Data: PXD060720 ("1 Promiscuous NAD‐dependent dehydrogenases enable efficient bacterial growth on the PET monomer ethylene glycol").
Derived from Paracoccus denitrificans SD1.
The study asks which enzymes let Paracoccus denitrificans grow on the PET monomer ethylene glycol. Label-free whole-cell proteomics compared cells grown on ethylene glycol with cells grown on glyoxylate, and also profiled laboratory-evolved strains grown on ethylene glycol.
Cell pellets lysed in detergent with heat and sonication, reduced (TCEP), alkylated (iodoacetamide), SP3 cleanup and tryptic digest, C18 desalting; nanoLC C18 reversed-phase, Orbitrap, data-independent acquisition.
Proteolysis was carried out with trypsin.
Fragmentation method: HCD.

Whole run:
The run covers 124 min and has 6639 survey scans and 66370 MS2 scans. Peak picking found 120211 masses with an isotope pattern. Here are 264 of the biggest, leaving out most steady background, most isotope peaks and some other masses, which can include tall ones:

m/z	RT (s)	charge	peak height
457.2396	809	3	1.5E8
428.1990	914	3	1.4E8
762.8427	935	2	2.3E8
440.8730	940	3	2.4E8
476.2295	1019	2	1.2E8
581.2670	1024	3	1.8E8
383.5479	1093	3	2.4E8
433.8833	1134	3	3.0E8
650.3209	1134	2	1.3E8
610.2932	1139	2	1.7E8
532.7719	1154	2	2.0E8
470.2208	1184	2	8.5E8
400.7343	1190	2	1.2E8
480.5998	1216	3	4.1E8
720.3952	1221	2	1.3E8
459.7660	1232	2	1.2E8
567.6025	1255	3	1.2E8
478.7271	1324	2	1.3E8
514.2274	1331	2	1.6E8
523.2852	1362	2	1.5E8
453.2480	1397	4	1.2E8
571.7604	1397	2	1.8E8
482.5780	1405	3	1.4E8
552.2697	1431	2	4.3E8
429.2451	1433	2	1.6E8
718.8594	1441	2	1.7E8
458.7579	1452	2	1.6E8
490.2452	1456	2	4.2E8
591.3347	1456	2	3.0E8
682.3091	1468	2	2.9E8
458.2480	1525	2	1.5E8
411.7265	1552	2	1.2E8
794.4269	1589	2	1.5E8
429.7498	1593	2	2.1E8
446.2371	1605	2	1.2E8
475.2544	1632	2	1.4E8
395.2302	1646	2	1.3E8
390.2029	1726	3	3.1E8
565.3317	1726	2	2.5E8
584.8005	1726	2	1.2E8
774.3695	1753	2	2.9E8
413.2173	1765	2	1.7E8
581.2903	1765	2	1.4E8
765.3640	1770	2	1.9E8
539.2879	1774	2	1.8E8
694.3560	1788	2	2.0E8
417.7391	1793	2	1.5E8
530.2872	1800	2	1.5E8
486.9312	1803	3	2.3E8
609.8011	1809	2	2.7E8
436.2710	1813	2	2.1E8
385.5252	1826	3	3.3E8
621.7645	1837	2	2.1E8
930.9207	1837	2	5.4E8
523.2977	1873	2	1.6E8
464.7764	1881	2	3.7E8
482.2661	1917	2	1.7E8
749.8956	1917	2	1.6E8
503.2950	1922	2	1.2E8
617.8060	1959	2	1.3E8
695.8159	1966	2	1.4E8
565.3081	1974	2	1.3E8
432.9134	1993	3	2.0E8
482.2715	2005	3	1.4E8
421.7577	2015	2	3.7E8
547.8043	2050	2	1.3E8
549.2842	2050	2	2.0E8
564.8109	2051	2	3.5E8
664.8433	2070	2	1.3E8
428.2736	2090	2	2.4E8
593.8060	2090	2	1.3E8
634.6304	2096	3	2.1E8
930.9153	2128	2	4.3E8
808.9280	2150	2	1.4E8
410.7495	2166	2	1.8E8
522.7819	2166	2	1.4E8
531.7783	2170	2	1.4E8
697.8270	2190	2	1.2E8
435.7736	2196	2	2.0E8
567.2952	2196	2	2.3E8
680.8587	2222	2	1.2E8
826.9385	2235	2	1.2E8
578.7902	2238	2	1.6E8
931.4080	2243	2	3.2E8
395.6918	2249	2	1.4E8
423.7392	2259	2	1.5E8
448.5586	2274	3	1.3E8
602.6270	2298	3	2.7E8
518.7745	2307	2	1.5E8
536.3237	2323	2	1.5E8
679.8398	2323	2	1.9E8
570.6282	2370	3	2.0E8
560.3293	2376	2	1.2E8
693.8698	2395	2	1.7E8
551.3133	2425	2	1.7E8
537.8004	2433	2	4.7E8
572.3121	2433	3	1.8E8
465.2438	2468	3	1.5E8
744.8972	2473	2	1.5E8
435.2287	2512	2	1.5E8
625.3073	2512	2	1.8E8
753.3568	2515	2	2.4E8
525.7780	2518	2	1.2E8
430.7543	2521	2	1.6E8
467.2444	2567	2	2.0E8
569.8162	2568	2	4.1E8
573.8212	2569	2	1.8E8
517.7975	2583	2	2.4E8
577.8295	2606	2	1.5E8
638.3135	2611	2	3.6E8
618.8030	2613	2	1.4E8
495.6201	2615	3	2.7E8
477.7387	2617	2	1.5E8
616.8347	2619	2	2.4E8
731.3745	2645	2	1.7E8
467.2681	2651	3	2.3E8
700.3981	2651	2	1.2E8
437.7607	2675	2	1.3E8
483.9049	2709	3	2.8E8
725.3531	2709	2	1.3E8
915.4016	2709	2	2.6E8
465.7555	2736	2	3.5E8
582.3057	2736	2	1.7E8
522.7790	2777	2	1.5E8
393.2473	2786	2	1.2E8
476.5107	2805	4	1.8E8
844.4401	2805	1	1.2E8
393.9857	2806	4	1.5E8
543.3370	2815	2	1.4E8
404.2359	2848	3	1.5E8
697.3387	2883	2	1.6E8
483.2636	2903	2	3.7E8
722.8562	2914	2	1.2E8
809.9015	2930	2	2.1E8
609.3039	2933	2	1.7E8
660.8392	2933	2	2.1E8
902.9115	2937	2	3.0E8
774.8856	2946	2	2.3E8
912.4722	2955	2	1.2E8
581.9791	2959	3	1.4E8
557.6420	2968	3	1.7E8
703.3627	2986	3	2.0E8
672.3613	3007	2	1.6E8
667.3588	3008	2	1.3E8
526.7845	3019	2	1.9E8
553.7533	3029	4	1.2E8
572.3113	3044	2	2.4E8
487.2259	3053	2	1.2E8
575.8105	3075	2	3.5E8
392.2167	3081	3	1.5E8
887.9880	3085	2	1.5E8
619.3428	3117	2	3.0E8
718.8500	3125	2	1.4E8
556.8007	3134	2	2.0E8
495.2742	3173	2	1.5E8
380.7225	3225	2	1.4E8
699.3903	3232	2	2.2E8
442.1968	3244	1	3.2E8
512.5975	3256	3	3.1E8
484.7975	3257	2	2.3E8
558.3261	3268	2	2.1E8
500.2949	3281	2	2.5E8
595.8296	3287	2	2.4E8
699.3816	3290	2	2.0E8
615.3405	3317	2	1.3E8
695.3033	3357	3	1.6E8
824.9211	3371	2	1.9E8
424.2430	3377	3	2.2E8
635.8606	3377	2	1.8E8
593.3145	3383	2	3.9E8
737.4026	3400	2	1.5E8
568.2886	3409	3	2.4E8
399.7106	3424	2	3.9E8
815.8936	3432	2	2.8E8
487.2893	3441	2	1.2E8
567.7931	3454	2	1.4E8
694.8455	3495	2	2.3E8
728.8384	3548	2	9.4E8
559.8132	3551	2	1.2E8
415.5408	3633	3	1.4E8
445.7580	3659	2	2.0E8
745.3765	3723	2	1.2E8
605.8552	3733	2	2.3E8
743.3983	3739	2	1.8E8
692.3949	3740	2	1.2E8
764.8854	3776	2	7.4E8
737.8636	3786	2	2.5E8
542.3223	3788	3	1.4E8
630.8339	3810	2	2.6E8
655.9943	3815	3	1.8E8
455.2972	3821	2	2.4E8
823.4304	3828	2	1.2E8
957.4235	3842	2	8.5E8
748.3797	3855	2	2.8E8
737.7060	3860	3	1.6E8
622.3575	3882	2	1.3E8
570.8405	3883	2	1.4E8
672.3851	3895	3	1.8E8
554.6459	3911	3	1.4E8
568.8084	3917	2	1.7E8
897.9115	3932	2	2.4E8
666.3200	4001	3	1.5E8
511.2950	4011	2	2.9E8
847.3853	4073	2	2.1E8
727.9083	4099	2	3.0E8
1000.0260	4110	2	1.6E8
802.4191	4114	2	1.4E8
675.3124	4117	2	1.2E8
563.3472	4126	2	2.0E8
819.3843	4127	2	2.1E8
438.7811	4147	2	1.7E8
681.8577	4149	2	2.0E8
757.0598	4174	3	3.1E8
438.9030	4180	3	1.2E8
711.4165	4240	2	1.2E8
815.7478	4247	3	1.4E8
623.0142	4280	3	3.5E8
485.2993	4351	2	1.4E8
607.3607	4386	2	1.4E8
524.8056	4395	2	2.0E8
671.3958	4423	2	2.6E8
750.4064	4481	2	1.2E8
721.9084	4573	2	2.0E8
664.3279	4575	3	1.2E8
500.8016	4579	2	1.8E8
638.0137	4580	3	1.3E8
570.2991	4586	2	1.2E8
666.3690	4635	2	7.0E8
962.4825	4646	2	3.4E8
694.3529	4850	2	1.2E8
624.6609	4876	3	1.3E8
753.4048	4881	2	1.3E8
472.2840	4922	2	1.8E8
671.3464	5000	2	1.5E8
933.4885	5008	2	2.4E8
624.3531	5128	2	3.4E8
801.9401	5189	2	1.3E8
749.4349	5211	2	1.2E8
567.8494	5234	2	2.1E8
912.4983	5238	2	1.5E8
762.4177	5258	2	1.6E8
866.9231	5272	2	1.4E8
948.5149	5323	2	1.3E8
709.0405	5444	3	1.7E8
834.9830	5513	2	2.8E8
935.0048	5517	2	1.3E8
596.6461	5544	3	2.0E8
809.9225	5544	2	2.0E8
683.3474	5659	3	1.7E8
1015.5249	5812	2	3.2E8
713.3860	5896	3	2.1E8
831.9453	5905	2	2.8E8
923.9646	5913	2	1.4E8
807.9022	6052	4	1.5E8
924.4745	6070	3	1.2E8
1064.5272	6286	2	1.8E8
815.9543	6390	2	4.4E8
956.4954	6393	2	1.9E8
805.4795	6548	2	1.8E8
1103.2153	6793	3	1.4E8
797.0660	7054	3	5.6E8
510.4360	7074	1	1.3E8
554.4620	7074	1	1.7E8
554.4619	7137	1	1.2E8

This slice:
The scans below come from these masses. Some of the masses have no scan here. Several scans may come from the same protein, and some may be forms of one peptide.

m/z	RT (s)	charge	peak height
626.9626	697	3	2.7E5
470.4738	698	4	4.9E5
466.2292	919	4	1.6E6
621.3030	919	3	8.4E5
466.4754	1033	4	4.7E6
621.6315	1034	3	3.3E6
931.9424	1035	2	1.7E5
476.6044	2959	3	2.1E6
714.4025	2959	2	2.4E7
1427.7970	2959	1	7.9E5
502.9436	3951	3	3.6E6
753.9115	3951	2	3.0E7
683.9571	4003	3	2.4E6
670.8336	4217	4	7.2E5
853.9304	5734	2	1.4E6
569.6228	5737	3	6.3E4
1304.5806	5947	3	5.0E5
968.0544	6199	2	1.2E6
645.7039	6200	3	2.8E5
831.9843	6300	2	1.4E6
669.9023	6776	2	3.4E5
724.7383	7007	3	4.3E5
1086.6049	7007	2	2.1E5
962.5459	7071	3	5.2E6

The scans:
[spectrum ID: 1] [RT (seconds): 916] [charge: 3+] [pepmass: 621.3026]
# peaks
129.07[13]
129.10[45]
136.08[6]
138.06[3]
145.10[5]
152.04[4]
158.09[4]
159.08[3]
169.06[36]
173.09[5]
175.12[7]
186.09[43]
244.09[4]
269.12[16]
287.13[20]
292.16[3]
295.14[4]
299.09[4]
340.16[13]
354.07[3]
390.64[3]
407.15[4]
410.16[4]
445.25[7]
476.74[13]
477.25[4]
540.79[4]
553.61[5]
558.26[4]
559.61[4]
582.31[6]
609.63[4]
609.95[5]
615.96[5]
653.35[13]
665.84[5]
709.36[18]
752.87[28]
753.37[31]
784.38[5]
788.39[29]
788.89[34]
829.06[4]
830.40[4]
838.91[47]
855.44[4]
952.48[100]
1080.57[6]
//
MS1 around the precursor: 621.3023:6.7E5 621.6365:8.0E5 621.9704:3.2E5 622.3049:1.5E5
Best candidate: GQTASSSYKPAMAHNGVR
Est. probability: 0.99
From: Elongation factor P (efp, A1B2K8)
Peak identities:
mz,ion
136.08,imm(Y)
145.10,int(TA-CO)
158.09,a2
159.08,int(AS)
169.06,b2-NH3
173.09,int(TA)
175.12,y1
186.09,b2
269.12,b3-H2O
287.13,b3
292.16,int(YK)
340.16,b4-H2O
445.25,y4
476.74,y9++
540.79,y10++
559.61,y16+++
582.31,y5
653.35,y6
665.84,y12++
709.36,y13++
752.87,y14++
753.37,y14++ isotope
784.38,y7
788.39,y15++
788.89,y15++ isotope
830.40,y16-NH3++
838.91,y16++
855.44,y8
952.48,y9
1080.57,y10

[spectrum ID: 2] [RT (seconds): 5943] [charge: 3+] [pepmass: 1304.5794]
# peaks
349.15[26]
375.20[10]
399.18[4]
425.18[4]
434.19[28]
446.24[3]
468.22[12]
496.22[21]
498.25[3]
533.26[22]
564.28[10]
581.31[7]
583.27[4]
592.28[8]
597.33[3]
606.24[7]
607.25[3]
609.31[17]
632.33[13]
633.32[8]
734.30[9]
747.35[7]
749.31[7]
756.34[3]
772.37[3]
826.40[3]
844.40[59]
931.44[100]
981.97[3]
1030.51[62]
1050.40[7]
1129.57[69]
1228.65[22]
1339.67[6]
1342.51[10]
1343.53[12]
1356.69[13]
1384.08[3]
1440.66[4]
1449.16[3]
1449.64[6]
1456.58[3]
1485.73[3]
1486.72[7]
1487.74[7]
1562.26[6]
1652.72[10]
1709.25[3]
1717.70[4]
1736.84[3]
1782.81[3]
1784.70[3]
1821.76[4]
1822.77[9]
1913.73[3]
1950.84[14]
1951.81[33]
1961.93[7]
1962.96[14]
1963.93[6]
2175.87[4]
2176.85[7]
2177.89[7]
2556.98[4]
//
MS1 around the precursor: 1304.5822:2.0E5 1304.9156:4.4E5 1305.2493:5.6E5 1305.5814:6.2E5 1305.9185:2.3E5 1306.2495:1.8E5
Best candidate: AYNFLYEDGEGFHFMEPESYEQVVVSPDVVGDDK
Est. probability: 0.99
From: Elongation factor P (efp, A1B2K8)
Peak identities:
mz,ion
349.15,b3
375.20,int(NFL)
425.18,int(YNF)
434.19,y4
468.22,a4
496.22,b4
533.26,y5
581.31,a5
583.27,int(PDVVGD)
592.28,b5-NH3
606.24,int(PESYE)
609.31,b5
632.33,y6
734.30,int(PESYEQ)
747.35,y7
772.37,b6
826.40,y8-H2O
844.40,y8
931.44,y9
1030.51,y10
1129.57,y11
1228.65,y12
1339.67,y13-NH3
1356.69,y13
1485.73,y14
1821.76,b15
1961.93,y18

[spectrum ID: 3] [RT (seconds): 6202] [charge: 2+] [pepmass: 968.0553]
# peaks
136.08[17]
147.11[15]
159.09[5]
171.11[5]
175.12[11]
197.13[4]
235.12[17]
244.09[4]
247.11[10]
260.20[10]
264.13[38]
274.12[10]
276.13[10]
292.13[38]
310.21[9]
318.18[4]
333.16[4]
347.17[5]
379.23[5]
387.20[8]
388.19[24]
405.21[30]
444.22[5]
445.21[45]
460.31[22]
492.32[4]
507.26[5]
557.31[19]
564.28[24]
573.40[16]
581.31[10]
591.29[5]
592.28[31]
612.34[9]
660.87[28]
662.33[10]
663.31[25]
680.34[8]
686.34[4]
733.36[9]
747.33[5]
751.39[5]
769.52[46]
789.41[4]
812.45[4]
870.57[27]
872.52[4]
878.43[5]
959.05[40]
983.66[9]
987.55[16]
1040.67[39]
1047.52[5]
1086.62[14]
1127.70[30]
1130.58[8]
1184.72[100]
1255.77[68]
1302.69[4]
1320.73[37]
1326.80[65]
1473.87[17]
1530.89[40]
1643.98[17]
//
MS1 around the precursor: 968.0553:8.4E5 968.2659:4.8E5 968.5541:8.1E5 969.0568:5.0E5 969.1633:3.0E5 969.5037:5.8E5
Best candidate: QYLGFAAGSGITPVLSIIK
Est. probability: 0.99
From: Phenylacetate-CoA oxygenase/reductase, PaaK subunit (Pden_4806, A1BBH3)
Peak identities:
mz,ion
136.08,imm(Y)
147.11,y1
171.11,int(LG)
197.13,int(PV)
260.20,y2
264.13,a2
274.12,b2-H2O
276.13,int(GFA)
292.13,b2
310.21,int(PVL)
318.18,int(LGF)
347.17,int(GFAA)
387.20,b3-H2O
388.19,b3-NH3
405.21,b3
444.22,b4-H2O
445.21,b4-NH3
460.31,y4
573.40,y5
591.29,b5-H2O
592.28,b5-NH3
662.33,b6-H2O
663.31,b6-NH3
680.34,b6
733.36,b7-H2O
751.39,b7
769.52,y7
870.57,y8
959.05,precursor-H2O++
983.66,y9
1040.67,y10
1047.52,b11-H2O
1127.70,y11
1184.72,y12
1255.77,y13
1326.80,y14
1473.87,y15
1530.89,y16
1643.98,y17

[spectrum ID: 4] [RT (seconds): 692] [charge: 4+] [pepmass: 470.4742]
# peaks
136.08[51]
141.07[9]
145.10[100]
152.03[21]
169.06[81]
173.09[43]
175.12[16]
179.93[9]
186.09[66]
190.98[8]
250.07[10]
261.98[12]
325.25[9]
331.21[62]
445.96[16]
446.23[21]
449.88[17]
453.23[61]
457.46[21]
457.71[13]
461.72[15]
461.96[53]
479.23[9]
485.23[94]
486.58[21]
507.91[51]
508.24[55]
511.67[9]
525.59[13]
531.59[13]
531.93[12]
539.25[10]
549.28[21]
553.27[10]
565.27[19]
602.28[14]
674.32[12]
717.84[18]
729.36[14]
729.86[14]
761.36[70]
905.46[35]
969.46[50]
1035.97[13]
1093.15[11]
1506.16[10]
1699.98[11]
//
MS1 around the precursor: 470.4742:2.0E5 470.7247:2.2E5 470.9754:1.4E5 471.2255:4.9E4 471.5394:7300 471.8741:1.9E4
Compared with scan 1, the neutral mass is about 16.98 Da heavier. The peaks in common include scan 1's b2 and y1. Shifted by that mass, divided by the ion's charge: scan 1's y9 to 969.46, y9++ to 485.23, y10++ to 549.28, y12++ to 674.32, y13++ to 717.84.
Best candidate: GQTASSSYKPAM(+15.99)AHN(+0.98)GVR
Est. probability: 0.95
From: Elongation factor P (efp, A1B2K8)
Peak identities:
mz,ion
136.08,imm(Y)
145.10,int(TA-CO)
169.06,b2-NH3
173.09,int(TA)
175.12,y1
186.09,b2
331.21,y3
446.23,y4
449.88,y12+++
453.23,y9-CH4SO++
485.23,y9++
507.91,y14+++
508.24,y14+++ isotope
531.59,y15+++
549.28,y10++
565.27,y16+++
674.32,y12++
717.84,y13++
729.36,y14-CH4SO++
729.86,y14-CH4SO++ isotope
761.36,y14++
905.46,y9-CH4SO
969.46,y9

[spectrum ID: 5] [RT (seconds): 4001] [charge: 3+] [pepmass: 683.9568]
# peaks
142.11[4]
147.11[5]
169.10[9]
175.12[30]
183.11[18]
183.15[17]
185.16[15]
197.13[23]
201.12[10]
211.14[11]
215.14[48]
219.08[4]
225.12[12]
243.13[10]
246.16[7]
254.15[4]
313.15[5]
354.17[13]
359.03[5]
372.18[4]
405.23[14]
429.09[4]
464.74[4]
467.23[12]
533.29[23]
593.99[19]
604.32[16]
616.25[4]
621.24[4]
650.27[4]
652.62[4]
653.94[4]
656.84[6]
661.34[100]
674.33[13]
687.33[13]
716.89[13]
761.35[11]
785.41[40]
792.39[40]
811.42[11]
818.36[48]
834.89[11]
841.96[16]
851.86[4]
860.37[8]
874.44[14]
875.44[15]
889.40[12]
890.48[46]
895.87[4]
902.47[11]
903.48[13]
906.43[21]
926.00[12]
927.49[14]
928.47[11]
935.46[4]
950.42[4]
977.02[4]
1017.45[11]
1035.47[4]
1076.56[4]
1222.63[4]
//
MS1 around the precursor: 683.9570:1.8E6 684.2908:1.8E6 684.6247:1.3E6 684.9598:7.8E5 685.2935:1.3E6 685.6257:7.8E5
Best candidate: unidentified

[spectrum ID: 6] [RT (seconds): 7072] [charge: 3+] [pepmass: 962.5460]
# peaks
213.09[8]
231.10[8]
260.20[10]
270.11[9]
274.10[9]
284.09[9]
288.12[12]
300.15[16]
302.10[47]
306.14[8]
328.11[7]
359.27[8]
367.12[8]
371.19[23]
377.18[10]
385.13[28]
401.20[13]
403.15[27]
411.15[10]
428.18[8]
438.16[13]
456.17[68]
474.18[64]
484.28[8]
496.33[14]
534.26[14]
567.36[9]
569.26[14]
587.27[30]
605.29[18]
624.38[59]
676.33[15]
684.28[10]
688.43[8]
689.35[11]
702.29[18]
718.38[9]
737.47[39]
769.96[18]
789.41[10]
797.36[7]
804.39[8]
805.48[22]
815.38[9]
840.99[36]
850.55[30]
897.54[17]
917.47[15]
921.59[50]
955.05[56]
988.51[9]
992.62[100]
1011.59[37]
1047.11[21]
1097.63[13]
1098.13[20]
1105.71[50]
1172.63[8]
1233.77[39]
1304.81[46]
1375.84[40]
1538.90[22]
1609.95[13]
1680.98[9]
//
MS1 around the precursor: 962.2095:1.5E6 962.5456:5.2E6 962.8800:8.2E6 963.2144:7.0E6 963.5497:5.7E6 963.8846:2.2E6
Best candidate: unidentified

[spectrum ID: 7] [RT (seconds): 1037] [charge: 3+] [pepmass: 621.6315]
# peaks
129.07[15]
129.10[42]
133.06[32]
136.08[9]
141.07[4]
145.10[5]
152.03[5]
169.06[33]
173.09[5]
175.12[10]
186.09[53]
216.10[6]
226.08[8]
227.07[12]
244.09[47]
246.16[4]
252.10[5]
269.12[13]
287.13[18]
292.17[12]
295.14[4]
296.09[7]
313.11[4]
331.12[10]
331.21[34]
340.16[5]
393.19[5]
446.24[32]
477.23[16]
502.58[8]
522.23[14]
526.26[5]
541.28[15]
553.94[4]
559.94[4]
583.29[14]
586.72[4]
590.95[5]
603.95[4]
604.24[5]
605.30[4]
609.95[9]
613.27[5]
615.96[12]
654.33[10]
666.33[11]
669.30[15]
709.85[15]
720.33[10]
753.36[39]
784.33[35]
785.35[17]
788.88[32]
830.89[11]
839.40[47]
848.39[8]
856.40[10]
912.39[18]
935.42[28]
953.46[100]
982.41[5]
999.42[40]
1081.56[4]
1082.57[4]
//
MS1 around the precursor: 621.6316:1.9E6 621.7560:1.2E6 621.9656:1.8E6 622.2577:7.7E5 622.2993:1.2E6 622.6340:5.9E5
Compared with scan 1, this peptide measures about 0.99 Da heavier. Recurring here: that scan's b2, b3 and y1. Shifted by that mass: scan 1's y4 to 446.24, y5 to 583.29, y6 to 654.33, y8 to 856.40, y9 to 953.46.
Best candidate: GQTASSSYKPAMAHN(+0.98)GVR
Est. probability: 0.99
From: Elongation factor P (efp, A1B2K8)
Peak identities:
mz,ion
136.08,imm(Y)
145.10,int(TA-CO)
169.06,b2-NH3
173.09,int(TA)
175.12,y1
186.09,b2
269.12,b3-H2O
287.13,b3
292.17,int(YK)
331.21,y3
340.16,b4-H2O
393.19,y7++
446.24,y4
477.23,y9++
526.26,y15+++
541.28,y10++
559.94,y16+++
583.29,y5
615.96,precursor-NH3+++
654.33,y6
666.33,y12++
709.85,y13++
753.36,y14++
788.88,y15++
830.89,y16-NH3++
839.40,y16++
856.40,y8
953.46,y9
1081.56,y10

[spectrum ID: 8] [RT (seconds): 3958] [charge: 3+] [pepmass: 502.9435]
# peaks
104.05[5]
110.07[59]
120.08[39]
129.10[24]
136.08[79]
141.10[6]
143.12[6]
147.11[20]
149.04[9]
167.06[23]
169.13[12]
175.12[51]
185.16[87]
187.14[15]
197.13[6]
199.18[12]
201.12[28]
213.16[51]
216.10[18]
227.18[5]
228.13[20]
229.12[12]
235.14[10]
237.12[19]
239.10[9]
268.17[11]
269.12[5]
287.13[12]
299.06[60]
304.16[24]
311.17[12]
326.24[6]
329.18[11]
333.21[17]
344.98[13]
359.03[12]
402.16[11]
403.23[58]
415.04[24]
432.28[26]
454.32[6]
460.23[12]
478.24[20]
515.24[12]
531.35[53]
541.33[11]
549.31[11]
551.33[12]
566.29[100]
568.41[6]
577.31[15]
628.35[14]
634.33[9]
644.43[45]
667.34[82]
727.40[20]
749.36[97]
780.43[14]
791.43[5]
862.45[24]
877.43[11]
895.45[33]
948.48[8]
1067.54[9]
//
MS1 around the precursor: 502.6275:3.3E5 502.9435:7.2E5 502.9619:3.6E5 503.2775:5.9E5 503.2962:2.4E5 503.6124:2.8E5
Best candidate: VIINTADLTYVER
Est. probability: 0.99
From: Elongation factor P (efp, A1B2K8)
Peak identities:
mz,ion
136.08,imm(Y)
175.12,y1
185.16,a2
199.18,int(II-CO)
201.12,int(DL-CO)
213.16,b2
216.10,int(NT)
227.18,int(II)
228.13,int(IN)
229.12,int(DL)
287.13,y2-NH3
304.16,y2
311.17,int(INT-H2O)
326.24,b3
329.18,int(INT)
402.16,int(NTAD)
403.23,y3
541.33,b5
566.29,y4
667.34,y5
727.40,b7
780.43,y6
877.43,y7-H2O
895.45,y7
948.48,y8-H2O
1067.54,y9

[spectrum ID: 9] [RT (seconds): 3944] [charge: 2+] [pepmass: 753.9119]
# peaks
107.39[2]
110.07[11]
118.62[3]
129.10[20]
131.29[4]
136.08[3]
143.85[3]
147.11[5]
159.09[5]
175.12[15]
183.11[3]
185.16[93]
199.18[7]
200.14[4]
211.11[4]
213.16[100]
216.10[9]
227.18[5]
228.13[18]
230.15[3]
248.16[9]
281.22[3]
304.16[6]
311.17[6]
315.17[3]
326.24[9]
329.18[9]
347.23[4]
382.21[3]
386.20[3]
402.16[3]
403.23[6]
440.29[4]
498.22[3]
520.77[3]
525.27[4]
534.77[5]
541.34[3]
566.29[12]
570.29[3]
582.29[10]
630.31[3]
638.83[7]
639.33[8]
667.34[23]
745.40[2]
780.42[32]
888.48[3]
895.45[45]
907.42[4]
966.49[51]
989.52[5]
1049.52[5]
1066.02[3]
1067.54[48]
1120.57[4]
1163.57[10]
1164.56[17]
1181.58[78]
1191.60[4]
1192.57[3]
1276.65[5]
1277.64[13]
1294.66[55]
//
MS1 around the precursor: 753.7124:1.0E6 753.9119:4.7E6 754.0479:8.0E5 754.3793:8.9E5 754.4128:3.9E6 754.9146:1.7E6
Same neutral mass as scan 8, in a different charge state and at about the same time. The peaks in common include scan 8's y1, y2, y3, y4, y5, y6, y7 and y9.
Best candidate: VIINTADLTYVER
Est. probability: 0.99
From: Elongation factor P (efp, A1B2K8)
Peak identities:
mz,ion
136.08,imm(Y)
175.12,y1
185.16,a2
199.18,int(II-CO)
200.14,int(IN-CO)
213.16,b2
216.10,int(NT)
227.18,int(II)
228.13,int(IN)
304.16,y2
311.17,int(INT-H2O)
326.24,b3
329.18,int(INT)
382.21,y6-NH3++
386.20,y3-NH3
402.16,int(NTAD)
403.23,y3
440.29,b4
525.27,y9-H2O++
541.34,b5
566.29,y4
582.29,y10-H2O++
638.83,y11-H2O++
639.33,y11-NH3++
667.34,y5
745.40,precursor-NH3++
780.42,y6
895.45,y7
966.49,y8
1049.52,y9-H2O
1067.54,y9
1163.57,y10-H2O
1164.56,y10-NH3
1181.58,y10
1276.65,y11-H2O
1277.64,y11-NH3
1294.66,y11

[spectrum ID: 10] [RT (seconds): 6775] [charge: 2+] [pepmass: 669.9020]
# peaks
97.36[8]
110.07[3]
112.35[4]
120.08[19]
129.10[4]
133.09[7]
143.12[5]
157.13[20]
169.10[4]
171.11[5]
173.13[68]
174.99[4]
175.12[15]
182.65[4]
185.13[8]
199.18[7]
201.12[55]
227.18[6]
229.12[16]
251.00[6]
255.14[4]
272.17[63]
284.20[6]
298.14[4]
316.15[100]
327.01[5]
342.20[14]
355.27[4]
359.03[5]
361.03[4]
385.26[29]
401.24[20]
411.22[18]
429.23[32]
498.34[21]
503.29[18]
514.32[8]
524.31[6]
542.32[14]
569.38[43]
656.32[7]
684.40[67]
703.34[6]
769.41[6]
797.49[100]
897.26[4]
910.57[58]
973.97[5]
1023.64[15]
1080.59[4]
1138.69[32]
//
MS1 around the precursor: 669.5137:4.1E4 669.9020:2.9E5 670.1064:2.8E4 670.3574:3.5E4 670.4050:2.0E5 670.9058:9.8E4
Best candidate: SLDLLLDALIPR
Est. probability: 0.99
From: Luciferase-like domain-containing protein (Pden_3526, A1B7V2)
Peak identities:
mz,ion
157.13,int(AL-CO)
173.13,a2
175.12,y1
185.13,int(AL)
199.18,int(LL-CO)
201.12,b2
227.18,int(LL)
229.12,int(LD)
255.14,y2-NH3
272.17,y2
298.14,b3-H2O
316.15,b3
342.20,int(LDL)
385.26,y3
401.24,a4
411.22,b4-H2O
429.23,b4
498.34,y4
514.32,a5
524.31,b5-H2O
542.32,b5
569.38,y5
684.40,y6
797.49,y7
910.57,y8
1138.69,y10

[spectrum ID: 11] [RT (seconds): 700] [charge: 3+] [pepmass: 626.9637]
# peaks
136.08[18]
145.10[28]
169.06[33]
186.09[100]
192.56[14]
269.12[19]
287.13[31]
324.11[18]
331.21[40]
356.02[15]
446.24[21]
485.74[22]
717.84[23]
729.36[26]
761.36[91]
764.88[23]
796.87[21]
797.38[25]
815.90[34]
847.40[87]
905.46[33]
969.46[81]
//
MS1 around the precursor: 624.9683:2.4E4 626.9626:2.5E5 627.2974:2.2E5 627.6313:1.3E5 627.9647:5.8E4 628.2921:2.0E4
The same neutral mass as scan 4, in a different charge state and at about the same time. The peaks in common include scan 4's b2, y3, y4, y9, y13++ and y14++.
Best candidate: GQTASSSYKPAM(+15.99)AHN(+0.98)GVR
Est. probability: 0.85
From: Elongation factor P (efp, A1B2K8)
Peak identities:
mz,ion
136.08,imm(Y)
169.06,b2-NH3
186.09,b2
269.12,b3-H2O
287.13,b3
331.21,y3
446.24,y4
717.84,y13++
729.36,y14-CH4SO++
761.36,y14++
764.88,y15-CH4SO++
796.87,y15++
797.38,y15++ isotope
847.40,y16++
905.46,y9-CH4SO
969.46,y9

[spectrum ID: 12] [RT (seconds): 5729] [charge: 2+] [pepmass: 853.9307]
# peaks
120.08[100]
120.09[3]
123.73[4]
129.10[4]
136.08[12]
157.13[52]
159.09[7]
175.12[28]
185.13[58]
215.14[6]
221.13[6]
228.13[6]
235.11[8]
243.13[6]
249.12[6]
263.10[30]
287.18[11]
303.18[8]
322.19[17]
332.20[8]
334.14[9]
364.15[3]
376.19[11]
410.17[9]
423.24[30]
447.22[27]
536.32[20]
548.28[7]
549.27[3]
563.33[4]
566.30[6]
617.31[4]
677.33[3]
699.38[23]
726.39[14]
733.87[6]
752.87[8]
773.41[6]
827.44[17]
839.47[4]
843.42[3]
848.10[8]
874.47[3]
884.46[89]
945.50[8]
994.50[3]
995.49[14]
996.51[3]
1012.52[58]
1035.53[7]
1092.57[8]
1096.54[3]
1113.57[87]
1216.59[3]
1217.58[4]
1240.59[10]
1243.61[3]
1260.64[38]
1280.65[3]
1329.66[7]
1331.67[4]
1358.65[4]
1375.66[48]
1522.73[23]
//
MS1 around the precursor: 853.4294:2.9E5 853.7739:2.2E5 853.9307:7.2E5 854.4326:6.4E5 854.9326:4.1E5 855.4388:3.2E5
Best candidate: ALFDFTQGQYLTFR
Est. probability: 0.99
From: Phenylacetate-CoA oxygenase/reductase, PaaK subunit (Pden_4806, A1BBH3)
Peak identities:
mz,ion
120.08,imm(F)
136.08,imm(Y)
157.13,a2
175.12,y1
185.13,b2
215.14,int(LT)
221.13,int(FT-CO)
235.11,int(FD-CO)
249.12,int(FT)
263.10,int(FD)
322.19,y2
332.20,b3
376.19,int(LFD)
410.17,int(FDF)
423.24,y3
447.22,b4
536.32,y4
548.28,y9-H2O++
677.33,b6-H2O
699.38,y5
752.87,y12-H2O++
827.44,y6
884.46,y7
995.49,y8-NH3
1012.52,y8
1096.54,y9-NH3
1113.57,y9
1243.61,y10-NH3
1260.64,y10
1358.65,y11-NH3
1375.66,y11
1522.73,y12

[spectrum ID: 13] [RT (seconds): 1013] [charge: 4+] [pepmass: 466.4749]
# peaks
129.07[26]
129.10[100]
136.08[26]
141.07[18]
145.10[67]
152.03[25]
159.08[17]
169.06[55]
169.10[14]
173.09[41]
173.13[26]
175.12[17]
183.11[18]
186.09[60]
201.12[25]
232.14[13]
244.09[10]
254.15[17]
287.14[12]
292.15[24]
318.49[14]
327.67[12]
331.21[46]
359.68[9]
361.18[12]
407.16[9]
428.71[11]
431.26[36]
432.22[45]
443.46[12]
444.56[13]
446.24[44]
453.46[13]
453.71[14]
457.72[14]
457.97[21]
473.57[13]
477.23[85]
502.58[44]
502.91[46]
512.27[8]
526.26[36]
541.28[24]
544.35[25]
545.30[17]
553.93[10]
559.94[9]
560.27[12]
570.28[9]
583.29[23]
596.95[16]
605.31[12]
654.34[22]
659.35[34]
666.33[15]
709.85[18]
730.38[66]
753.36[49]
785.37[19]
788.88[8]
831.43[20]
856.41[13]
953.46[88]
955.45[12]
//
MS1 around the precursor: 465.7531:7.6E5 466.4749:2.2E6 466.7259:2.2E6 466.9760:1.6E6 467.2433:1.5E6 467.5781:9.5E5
The same neutral mass as scan 7, at another charge and at about the same time. Shared peaks include scan 7's y9++, y10++, y12++, y13++, y14++, y15++, y15+++ and y16+++.
Best candidate: GQTASSSYKPAMAHN(+0.98)GVR
Est. probability: 0.99
From: Elongation factor P (efp, A1B2K8)
Peak identities:
mz,ion
136.08,imm(Y)
141.07,int(AS-H2O)
145.10,int(TA-CO)
159.08,int(AS)
169.06,b2-NH3
169.10,int(PA)
173.09,int(TA)
175.12,y1
186.09,b2
287.14,b3
292.15,y5++
318.49,y9+++
327.67,y6++
331.21,y3
428.71,y8++
444.56,y12+++
446.24,y4
473.57,y13+++
477.23,y9++
502.58,y14+++
502.91,y14+++ isotope
526.26,y15+++
541.28,y10++
559.94,y16+++
560.27,y16+++ isotope
583.29,y5
654.34,y6
666.33,y12++
709.85,y13++
753.36,y14++
785.37,y7
788.88,y15++
856.41,y8
953.46,y9

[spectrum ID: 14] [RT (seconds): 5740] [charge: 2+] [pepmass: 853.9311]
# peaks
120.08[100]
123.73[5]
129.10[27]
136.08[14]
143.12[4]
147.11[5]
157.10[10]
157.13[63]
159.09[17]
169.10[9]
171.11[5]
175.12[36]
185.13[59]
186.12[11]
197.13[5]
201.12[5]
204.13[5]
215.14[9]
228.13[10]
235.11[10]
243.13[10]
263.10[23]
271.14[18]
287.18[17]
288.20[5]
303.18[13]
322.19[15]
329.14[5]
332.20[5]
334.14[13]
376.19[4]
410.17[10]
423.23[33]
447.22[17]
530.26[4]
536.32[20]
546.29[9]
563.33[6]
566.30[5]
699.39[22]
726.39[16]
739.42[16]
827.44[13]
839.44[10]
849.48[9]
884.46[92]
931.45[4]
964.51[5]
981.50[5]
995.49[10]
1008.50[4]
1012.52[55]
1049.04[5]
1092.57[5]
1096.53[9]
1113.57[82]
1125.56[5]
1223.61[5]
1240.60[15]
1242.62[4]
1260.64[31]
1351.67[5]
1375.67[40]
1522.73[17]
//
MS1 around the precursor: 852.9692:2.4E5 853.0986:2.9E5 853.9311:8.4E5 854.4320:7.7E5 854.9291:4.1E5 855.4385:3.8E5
The same precursor as scan 12 and at about the same time. The peaks in common include scan 12's y5, y6, y7, y8, y9, y10, y11 and y12.
Best candidate: ALFDFTQGQYLTFR
Est. probability: 0.99
From: Phenylacetate-CoA oxygenase/reductase, PaaK subunit (Pden_4806, A1BBH3)
Peak identities:
mz,ion
120.08,imm(F)
136.08,imm(Y)
157.13,a2
175.12,y1
185.13,b2
197.13,int(LT-H2O)
215.14,int(LT)
235.11,int(FD-CO)
263.10,int(FD)
322.19,y2
332.20,b3
376.19,int(LFD)
410.17,int(FDF)
423.23,y3
447.22,b4
536.32,y4
699.39,y5
827.44,y6
884.46,y7
995.49,y8-NH3
1012.52,y8
1096.53,y9-NH3
1113.57,y9
1242.62,y10-H2O
1260.64,y10
1375.67,y11
1522.73,y12

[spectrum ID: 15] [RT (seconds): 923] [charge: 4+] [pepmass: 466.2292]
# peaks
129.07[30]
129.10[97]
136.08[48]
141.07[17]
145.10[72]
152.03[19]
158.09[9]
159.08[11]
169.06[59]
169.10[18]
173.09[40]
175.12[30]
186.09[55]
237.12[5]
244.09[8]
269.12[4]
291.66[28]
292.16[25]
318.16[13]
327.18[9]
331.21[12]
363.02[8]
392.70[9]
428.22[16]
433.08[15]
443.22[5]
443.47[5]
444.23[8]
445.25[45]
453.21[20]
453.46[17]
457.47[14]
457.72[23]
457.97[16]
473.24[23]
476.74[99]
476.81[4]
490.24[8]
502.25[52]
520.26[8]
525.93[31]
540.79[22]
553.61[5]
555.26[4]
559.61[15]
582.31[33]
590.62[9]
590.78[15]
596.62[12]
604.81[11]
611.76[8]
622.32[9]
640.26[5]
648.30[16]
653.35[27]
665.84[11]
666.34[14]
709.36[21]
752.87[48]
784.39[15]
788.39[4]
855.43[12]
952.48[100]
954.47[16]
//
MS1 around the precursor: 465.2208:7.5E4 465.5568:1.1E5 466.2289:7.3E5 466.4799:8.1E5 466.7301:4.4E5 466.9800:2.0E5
The same neutral mass as scan 1, in a different charge state and at about the same time. The peaks in common include scan 1's y9, y9++, y10++, y12++, y13++, y14++, y15++ and y16+++.
Best candidate: GQTASSSYKPAMAHNGVR
Est. probability: 0.99
From: Elongation factor P (efp, A1B2K8)
Peak identities:
mz,ion
136.08,imm(Y)
141.07,int(AS-H2O)
145.10,int(TA-CO)
158.09,a2
159.08,int(AS)
169.06,b2-NH3
169.10,int(PA)
173.09,int(TA)
175.12,y1
186.09,b2
269.12,b3-H2O
291.66,y5++
292.16,int(YK)
318.16,y9+++
327.18,y6++
331.21,y3
392.70,y7++
428.22,y8++
444.23,y12+++
445.25,y4
473.24,y13+++
476.74,y9++
502.25,y14+++
525.93,y15+++
540.79,y10++
559.61,y16+++
582.31,y5
622.32,y11++
653.35,y6
665.84,y12++
666.34,y12++ isotope
709.36,y13++
752.87,y14++
784.39,y7
788.39,y15++
855.43,y8
952.48,y9

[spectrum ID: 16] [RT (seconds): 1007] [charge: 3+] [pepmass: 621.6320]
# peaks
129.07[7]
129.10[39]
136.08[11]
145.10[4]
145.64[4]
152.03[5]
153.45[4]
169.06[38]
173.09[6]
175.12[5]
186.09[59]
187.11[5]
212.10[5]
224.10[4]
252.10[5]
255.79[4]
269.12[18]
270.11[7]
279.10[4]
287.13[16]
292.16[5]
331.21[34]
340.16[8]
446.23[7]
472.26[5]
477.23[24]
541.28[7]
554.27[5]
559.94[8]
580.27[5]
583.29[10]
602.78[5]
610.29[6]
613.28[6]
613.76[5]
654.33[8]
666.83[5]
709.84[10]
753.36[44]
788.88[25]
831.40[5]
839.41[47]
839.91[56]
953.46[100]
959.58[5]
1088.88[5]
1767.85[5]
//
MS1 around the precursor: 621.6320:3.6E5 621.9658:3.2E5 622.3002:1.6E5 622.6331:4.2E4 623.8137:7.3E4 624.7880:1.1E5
Same precursor as scan 7 and at about the same time. The peaks in common include scan 7's y9, y9++, y10++, y13++, y14++, y15++, y16++ and y16+++.
Best candidate: GQTASSSYKPAMAHN(+0.98)GVR
Est. probability: 0.99
From: Elongation factor P (efp, A1B2K8)
Peak identities:
mz,ion
136.08,imm(Y)
145.10,int(TA-CO)
169.06,b2-NH3
173.09,int(TA)
175.12,y1
186.09,b2
269.12,b3-H2O
270.11,b3-NH3
287.13,b3
292.16,int(YK)
331.21,y3
340.16,b4-H2O
446.23,y4
477.23,y9++
541.28,y10++
559.94,y16+++
583.29,y5
654.33,y6
709.84,y13++
753.36,y14++
788.88,y15++
839.41,y16++
839.91,y16++ isotope
953.46,y9

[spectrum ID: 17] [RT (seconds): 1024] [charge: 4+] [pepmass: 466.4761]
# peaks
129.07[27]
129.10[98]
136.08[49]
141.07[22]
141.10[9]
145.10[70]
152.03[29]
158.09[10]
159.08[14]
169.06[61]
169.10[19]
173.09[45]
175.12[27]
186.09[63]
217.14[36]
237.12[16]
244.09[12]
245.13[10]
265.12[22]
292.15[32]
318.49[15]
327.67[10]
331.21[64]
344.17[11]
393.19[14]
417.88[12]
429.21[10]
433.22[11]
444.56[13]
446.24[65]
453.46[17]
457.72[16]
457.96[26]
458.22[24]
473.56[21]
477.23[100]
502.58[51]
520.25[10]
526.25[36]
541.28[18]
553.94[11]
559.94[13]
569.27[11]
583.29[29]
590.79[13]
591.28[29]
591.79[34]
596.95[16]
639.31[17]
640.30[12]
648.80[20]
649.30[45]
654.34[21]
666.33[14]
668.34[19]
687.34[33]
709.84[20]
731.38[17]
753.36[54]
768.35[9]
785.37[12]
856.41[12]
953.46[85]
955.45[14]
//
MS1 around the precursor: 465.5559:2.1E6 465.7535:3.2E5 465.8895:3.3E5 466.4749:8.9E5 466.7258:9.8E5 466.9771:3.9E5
Same neutral mass as scan 16, in a different charge state and at about the same time. Shared peaks include scan 16's y5, y6, y9, y9++, y10++, y13++, y14++ and y16+++.
Best candidate: GQTASSSYKPAMAHN(+0.98)GVR
Est. probability: 0.99
From: Elongation factor P (efp, A1B2K8)
Peak identities:
mz,ion
136.08,imm(Y)
141.07,int(AS-H2O)
141.10,int(PA-CO)
145.10,int(TA-CO)
158.09,a2
159.08,int(AS)
169.06,b2-NH3
169.10,int(PA)
173.09,int(TA)
175.12,y1
186.09,b2
292.15,y5++
318.49,y9+++
327.67,y6++
331.21,y3
393.19,y7++
429.21,y4-NH3
444.56,y12+++
446.24,y4
473.56,y13+++
477.23,y9++
502.58,y14+++
526.25,y15+++
541.28,y10++
559.94,y16+++
583.29,y5
654.34,y6
666.33,y12++
709.84,y13++
753.36,y14++
785.37,y7
856.41,y8
953.46,y9

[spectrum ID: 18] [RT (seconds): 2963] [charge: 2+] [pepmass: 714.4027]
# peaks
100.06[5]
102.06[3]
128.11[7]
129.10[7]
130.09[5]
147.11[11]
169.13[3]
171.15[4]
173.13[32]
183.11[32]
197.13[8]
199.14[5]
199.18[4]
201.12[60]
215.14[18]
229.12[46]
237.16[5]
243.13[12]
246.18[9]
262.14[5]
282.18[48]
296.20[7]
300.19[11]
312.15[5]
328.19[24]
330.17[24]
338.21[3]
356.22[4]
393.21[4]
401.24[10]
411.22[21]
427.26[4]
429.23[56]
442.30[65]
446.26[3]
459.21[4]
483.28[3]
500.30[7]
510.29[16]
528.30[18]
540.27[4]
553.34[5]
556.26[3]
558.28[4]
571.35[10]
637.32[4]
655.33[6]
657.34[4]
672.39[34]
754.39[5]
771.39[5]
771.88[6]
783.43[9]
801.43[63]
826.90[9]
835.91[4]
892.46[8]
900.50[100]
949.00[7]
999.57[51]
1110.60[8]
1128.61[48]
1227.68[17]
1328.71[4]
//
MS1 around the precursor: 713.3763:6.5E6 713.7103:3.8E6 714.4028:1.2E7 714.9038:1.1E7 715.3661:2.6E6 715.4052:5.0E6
Best candidate: VTVEVVETEPVVK
Est. probability: 0.99
From: Elongation factor P (efp, A1B2K8)
Peak identities:
mz,ion
102.06,imm(E)
129.10,y1-H2O
130.09,y1-NH3
147.11,y1
169.13,int(PV-CO)
171.15,int(VV-CO)
173.13,a2
183.11,b2-H2O
197.13,int(PV)
199.14,int(VV)
201.12,b2
229.12,int(VE)
246.18,y2
282.18,b3-H2O
296.20,int(PVV)
300.19,b3
312.15,int(TVE-H2O)
328.19,y6-NH3++
330.17,int(TVE)
401.24,a4
411.22,b4-H2O
427.26,int(VEVV)
429.23,b4
442.30,y4
459.21,int(VETE)
500.30,a5
510.29,b5-H2O
528.30,b5
553.34,y5-H2O
571.35,y5
672.39,y6
783.43,y7-H2O
801.43,y7
900.50,y8
999.57,y9
1110.60,y10-H2O
1128.61,y10
1227.68,y11

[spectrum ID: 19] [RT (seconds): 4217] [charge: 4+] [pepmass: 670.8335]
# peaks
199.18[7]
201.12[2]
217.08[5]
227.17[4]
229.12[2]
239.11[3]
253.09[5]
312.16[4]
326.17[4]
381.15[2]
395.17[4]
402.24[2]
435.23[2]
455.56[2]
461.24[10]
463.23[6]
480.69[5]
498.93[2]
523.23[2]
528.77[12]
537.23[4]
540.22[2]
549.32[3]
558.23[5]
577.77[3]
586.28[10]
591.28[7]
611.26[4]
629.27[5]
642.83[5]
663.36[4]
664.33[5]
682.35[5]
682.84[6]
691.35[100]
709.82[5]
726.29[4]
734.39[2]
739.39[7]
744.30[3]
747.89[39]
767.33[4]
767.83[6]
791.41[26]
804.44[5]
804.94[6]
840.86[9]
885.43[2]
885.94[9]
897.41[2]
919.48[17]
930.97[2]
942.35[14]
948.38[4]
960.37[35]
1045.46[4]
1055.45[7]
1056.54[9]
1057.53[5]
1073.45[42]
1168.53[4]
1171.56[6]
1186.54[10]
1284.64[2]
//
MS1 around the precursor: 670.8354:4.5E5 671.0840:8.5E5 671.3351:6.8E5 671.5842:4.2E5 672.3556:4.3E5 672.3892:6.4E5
Best candidate: EAGHYADTDLILPIDHQGANFQVR
Est. probability: 0.99
From: Luciferase-like domain-containing protein (Pden_3526, A1B7V2)
Peak identities:
mz,ion
199.18,int(LI-CO)
201.12,int(DL-CO)
217.08,int(DT)
227.17,int(LI)
229.12,int(DL)
253.09,int(DH)
326.17,int(PID)
381.15,int(DHQ)
395.17,b4
402.24,y3
461.24,y12+++
463.23,int(PIDH)
480.69,b9++
498.93,y13+++
528.77,y9++
537.23,b10++
540.22,b5-H2O
549.32,y4
558.23,b5
577.77,y10-NH3++
586.28,y10++
591.28,int(PIDHQ)
611.26,b6-H2O
629.27,b6
642.83,y11++
663.36,y5
682.35,y12-H2O++
682.84,y12-NH3++
691.35,y12++
726.29,b7-H2O
734.39,y6
744.30,b7
747.89,y13++
791.41,y7
804.44,y14++
804.94,y14++ isotope
919.48,y8
942.35,b9-H2O
960.37,b9
1045.46,a10
1055.45,b10-H2O
1056.54,y9
1073.45,b10
1168.53,b11-H2O
1171.56,y10
1186.54,b11
1284.64,y11

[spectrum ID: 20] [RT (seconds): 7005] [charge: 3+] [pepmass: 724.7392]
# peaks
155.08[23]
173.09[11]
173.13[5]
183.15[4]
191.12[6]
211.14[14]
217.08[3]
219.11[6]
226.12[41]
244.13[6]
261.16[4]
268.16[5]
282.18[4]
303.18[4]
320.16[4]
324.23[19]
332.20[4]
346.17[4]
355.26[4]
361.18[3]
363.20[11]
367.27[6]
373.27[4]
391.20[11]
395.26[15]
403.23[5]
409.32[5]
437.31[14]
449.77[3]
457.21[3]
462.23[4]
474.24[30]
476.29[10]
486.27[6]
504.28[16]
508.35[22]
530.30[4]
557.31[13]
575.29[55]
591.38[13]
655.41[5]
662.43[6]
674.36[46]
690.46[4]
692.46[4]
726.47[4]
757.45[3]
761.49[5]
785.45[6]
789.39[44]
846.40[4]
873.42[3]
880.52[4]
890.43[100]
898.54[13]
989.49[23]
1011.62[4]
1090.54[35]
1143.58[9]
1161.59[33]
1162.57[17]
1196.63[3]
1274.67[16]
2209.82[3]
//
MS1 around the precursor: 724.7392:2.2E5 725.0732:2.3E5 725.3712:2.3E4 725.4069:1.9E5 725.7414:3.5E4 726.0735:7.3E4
Best candidate: ATAFLAPLLIATVTDVTGNQR
Est. probability: 0.99
From: Major facilitator superfamily MFS_1 (Pden_2658, A1B5F1)
Peak identities:
mz,ion
155.08,b2-H2O
173.09,b2
183.15,int(PL-CO)
191.12,int(AF-CO)
211.14,int(PL)
217.08,int(TD)
219.11,int(AF)
226.12,b3-H2O
244.13,b3
261.16,int(FL)
282.18,int(LAP)
303.18,y2
320.16,int(TAF)
324.23,int(PLL)
332.20,int(AFL)
363.20,a4
391.20,b4
395.26,int(LAPL)
403.23,int(AFLA)
437.31,int(PLLI)
474.24,y4
486.27,b5-H2O
504.28,b5
508.35,int(PLLIA)
557.31,b6-H2O
575.29,y5
674.36,y6
785.45,b8
789.39,y7
880.52,b9-H2O
890.43,y8
898.54,b9
989.49,y9
1011.62,b10
1090.54,y10
1143.58,y11-H2O
1161.59,y11
1274.67,y12

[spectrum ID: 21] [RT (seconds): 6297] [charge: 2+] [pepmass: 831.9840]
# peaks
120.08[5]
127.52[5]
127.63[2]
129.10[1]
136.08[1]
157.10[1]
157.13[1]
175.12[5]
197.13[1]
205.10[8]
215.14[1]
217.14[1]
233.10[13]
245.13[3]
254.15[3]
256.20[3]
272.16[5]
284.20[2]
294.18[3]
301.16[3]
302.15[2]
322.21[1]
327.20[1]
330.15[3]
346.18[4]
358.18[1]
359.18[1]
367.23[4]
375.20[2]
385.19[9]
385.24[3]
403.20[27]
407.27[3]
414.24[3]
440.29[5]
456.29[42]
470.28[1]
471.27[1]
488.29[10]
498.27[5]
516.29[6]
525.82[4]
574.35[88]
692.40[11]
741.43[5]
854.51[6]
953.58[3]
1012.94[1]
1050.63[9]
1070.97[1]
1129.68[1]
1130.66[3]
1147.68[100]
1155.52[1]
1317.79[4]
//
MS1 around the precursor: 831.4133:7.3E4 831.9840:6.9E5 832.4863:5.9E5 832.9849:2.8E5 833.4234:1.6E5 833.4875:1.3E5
Best candidate: TMLGIPPVLGLDPALR
Est. probability: 0.99
From: Major facilitator superfamily MFS_1 (Pden_2658, A1B5F1)
Peak identities:
mz,ion
175.12,y1
197.13,int(PV)
205.10,a2
217.14,int(ML-CO)
233.10,b2
245.13,int(ML)
284.20,int(LGI)
294.18,int(PPV)
302.15,int(MLG)
346.18,b3
367.23,int(PVLG)
375.20,a4
385.19,b4-H2O
403.20,b4
407.27,int(IPPV)
456.29,y4
488.29,a5
498.27,b5-H2O
516.29,b5
525.82,y10++
574.35,y11++
741.43,y7
854.51,y8
953.58,y9
1050.63,y10
1129.68,y11-H2O
1130.66,y11-NH3
1147.68,y11
1317.79,y13

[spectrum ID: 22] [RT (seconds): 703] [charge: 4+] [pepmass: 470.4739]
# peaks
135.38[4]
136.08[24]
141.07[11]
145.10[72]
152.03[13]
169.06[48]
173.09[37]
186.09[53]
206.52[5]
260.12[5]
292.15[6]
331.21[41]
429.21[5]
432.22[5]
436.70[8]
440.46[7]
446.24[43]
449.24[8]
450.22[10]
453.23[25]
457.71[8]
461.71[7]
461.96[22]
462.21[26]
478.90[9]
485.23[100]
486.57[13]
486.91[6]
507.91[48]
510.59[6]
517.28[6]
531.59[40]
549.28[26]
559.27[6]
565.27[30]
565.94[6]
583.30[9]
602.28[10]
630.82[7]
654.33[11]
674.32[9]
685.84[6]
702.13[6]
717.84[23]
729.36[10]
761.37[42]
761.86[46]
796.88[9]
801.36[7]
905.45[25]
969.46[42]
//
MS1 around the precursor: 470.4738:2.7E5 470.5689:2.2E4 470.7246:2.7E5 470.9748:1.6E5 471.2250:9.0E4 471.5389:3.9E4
Same precursor as scan 4 and at about the same time. Shared peaks include that scan's y9++, y10++, y12++, y13++, y14++, y14+++, y15+++ and y16+++.
Best candidate: GQTASSSYKPAM(+15.99)AHN(+0.98)GVR
Est. probability: 0.98
From: Elongation factor P (efp, A1B2K8)
Peak identities:
mz,ion
136.08,imm(Y)
145.10,int(TA-CO)
169.06,b2-NH3
173.09,int(TA)
186.09,b2
260.12,int(TAS)
292.15,y5++
331.21,y3
429.21,y4-NH3
436.70,y8++
446.24,y4
453.23,y9-CH4SO++
478.90,y13+++
485.23,y9++
507.91,y14+++
517.28,y10-CH4SO++
531.59,y15+++
549.28,y10++
565.27,y16+++
583.30,y5
630.82,y11++
654.33,y6
674.32,y12++
685.84,y13-CH4SO++
717.84,y13++
729.36,y14-CH4SO++
761.37,y14++
761.86,y14++ isotope
796.88,y15++
801.36,y7
905.45,y9-CH4SO
969.46,y9

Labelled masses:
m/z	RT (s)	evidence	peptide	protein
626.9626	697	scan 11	GQTASSSYKPAM(+15.99)AHN(+0.98)GVR	efp
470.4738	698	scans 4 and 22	GQTASSSYKPAM(+15.99)AHN(+0.98)GVR	efp
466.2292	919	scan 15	GQTASSSYKPAMAHNGVR	efp
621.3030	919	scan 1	GQTASSSYKPAMAHNGVR	efp
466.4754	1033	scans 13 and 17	GQTASSSYKPAMAHN(+0.98)GVR	efp
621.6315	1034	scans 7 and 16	GQTASSSYKPAMAHN(+0.98)GVR	efp
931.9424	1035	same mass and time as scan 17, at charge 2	GQTASSSYKPAMAHN(+0.98)GVR	efp
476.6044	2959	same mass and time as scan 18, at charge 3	VTVEVVETEPVVK	efp
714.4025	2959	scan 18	VTVEVVETEPVVK	efp
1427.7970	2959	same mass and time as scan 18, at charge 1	VTVEVVETEPVVK	efp
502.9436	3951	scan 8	VIINTADLTYVER	efp
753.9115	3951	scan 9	VIINTADLTYVER	efp
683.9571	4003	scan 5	unlabelled	-
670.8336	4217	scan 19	EAGHYADTDLILPIDHQGANFQVR	Luciferase-like domain-containing protein (A1B7V2)
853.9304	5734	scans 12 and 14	ALFDFTQGQYLTFR	Phenylacetate-CoA oxygenase/reductase, PaaK subunit (A1BBH3)
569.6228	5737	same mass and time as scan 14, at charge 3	ALFDFTQGQYLTFR	Phenylacetate-CoA oxygenase/reductase, PaaK subunit (A1BBH3)
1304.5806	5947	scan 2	AYNFLYEDGEGFHFMEPESYEQVVVSPDVVGDDK	efp
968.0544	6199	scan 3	QYLGFAAGSGITPVLSIIK	Phenylacetate-CoA oxygenase/reductase, PaaK subunit (A1BBH3)
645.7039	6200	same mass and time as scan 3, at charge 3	QYLGFAAGSGITPVLSIIK	Phenylacetate-CoA oxygenase/reductase, PaaK subunit (A1BBH3)
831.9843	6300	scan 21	TMLGIPPVLGLDPALR	Major facilitator superfamily MFS_1 (A1B5F1)
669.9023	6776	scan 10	SLDLLLDALIPR	Luciferase-like domain-containing protein (A1B7V2)
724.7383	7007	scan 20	ATAFLAPLLIATVTDVTGNQR	Major facilitator superfamily MFS_1 (A1B5F1)
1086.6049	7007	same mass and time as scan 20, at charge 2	ATAFLAPLLIATVTDVTGNQR	Major facilitator superfamily MFS_1 (A1B5F1)
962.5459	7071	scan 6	unlabelled	-

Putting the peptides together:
- Scans 1, 2, 4, 7, 8, 9, 11, 13, 15, 16, 17, 18 and 22: 4 peptides of Elongation factor P (efp, A1B2K8). These scans cover residues 89-122, 149-179 and 192-204 of its 207 residues.
- Scans 3, 12 and 14: 2 peptides of Phenylacetate-CoA oxygenase/reductase, PaaK subunit (Pden_4806, A1BBH3). These scans cover residues 32-45 and 114-132 of its 358 residues.
- Scans 10 and 19: 2 peptides of Luciferase-like domain-containing protein (Pden_3526, A1B7V2). These scans cover residues 175-198 and 400-411 of its 433 residues.
- Scans 20 and 21: 2 peptides of Major facilitator superfamily MFS_1 (Pden_2658, A1B5F1). These scans cover residues 200-215 and 421-441 of its 469 residues.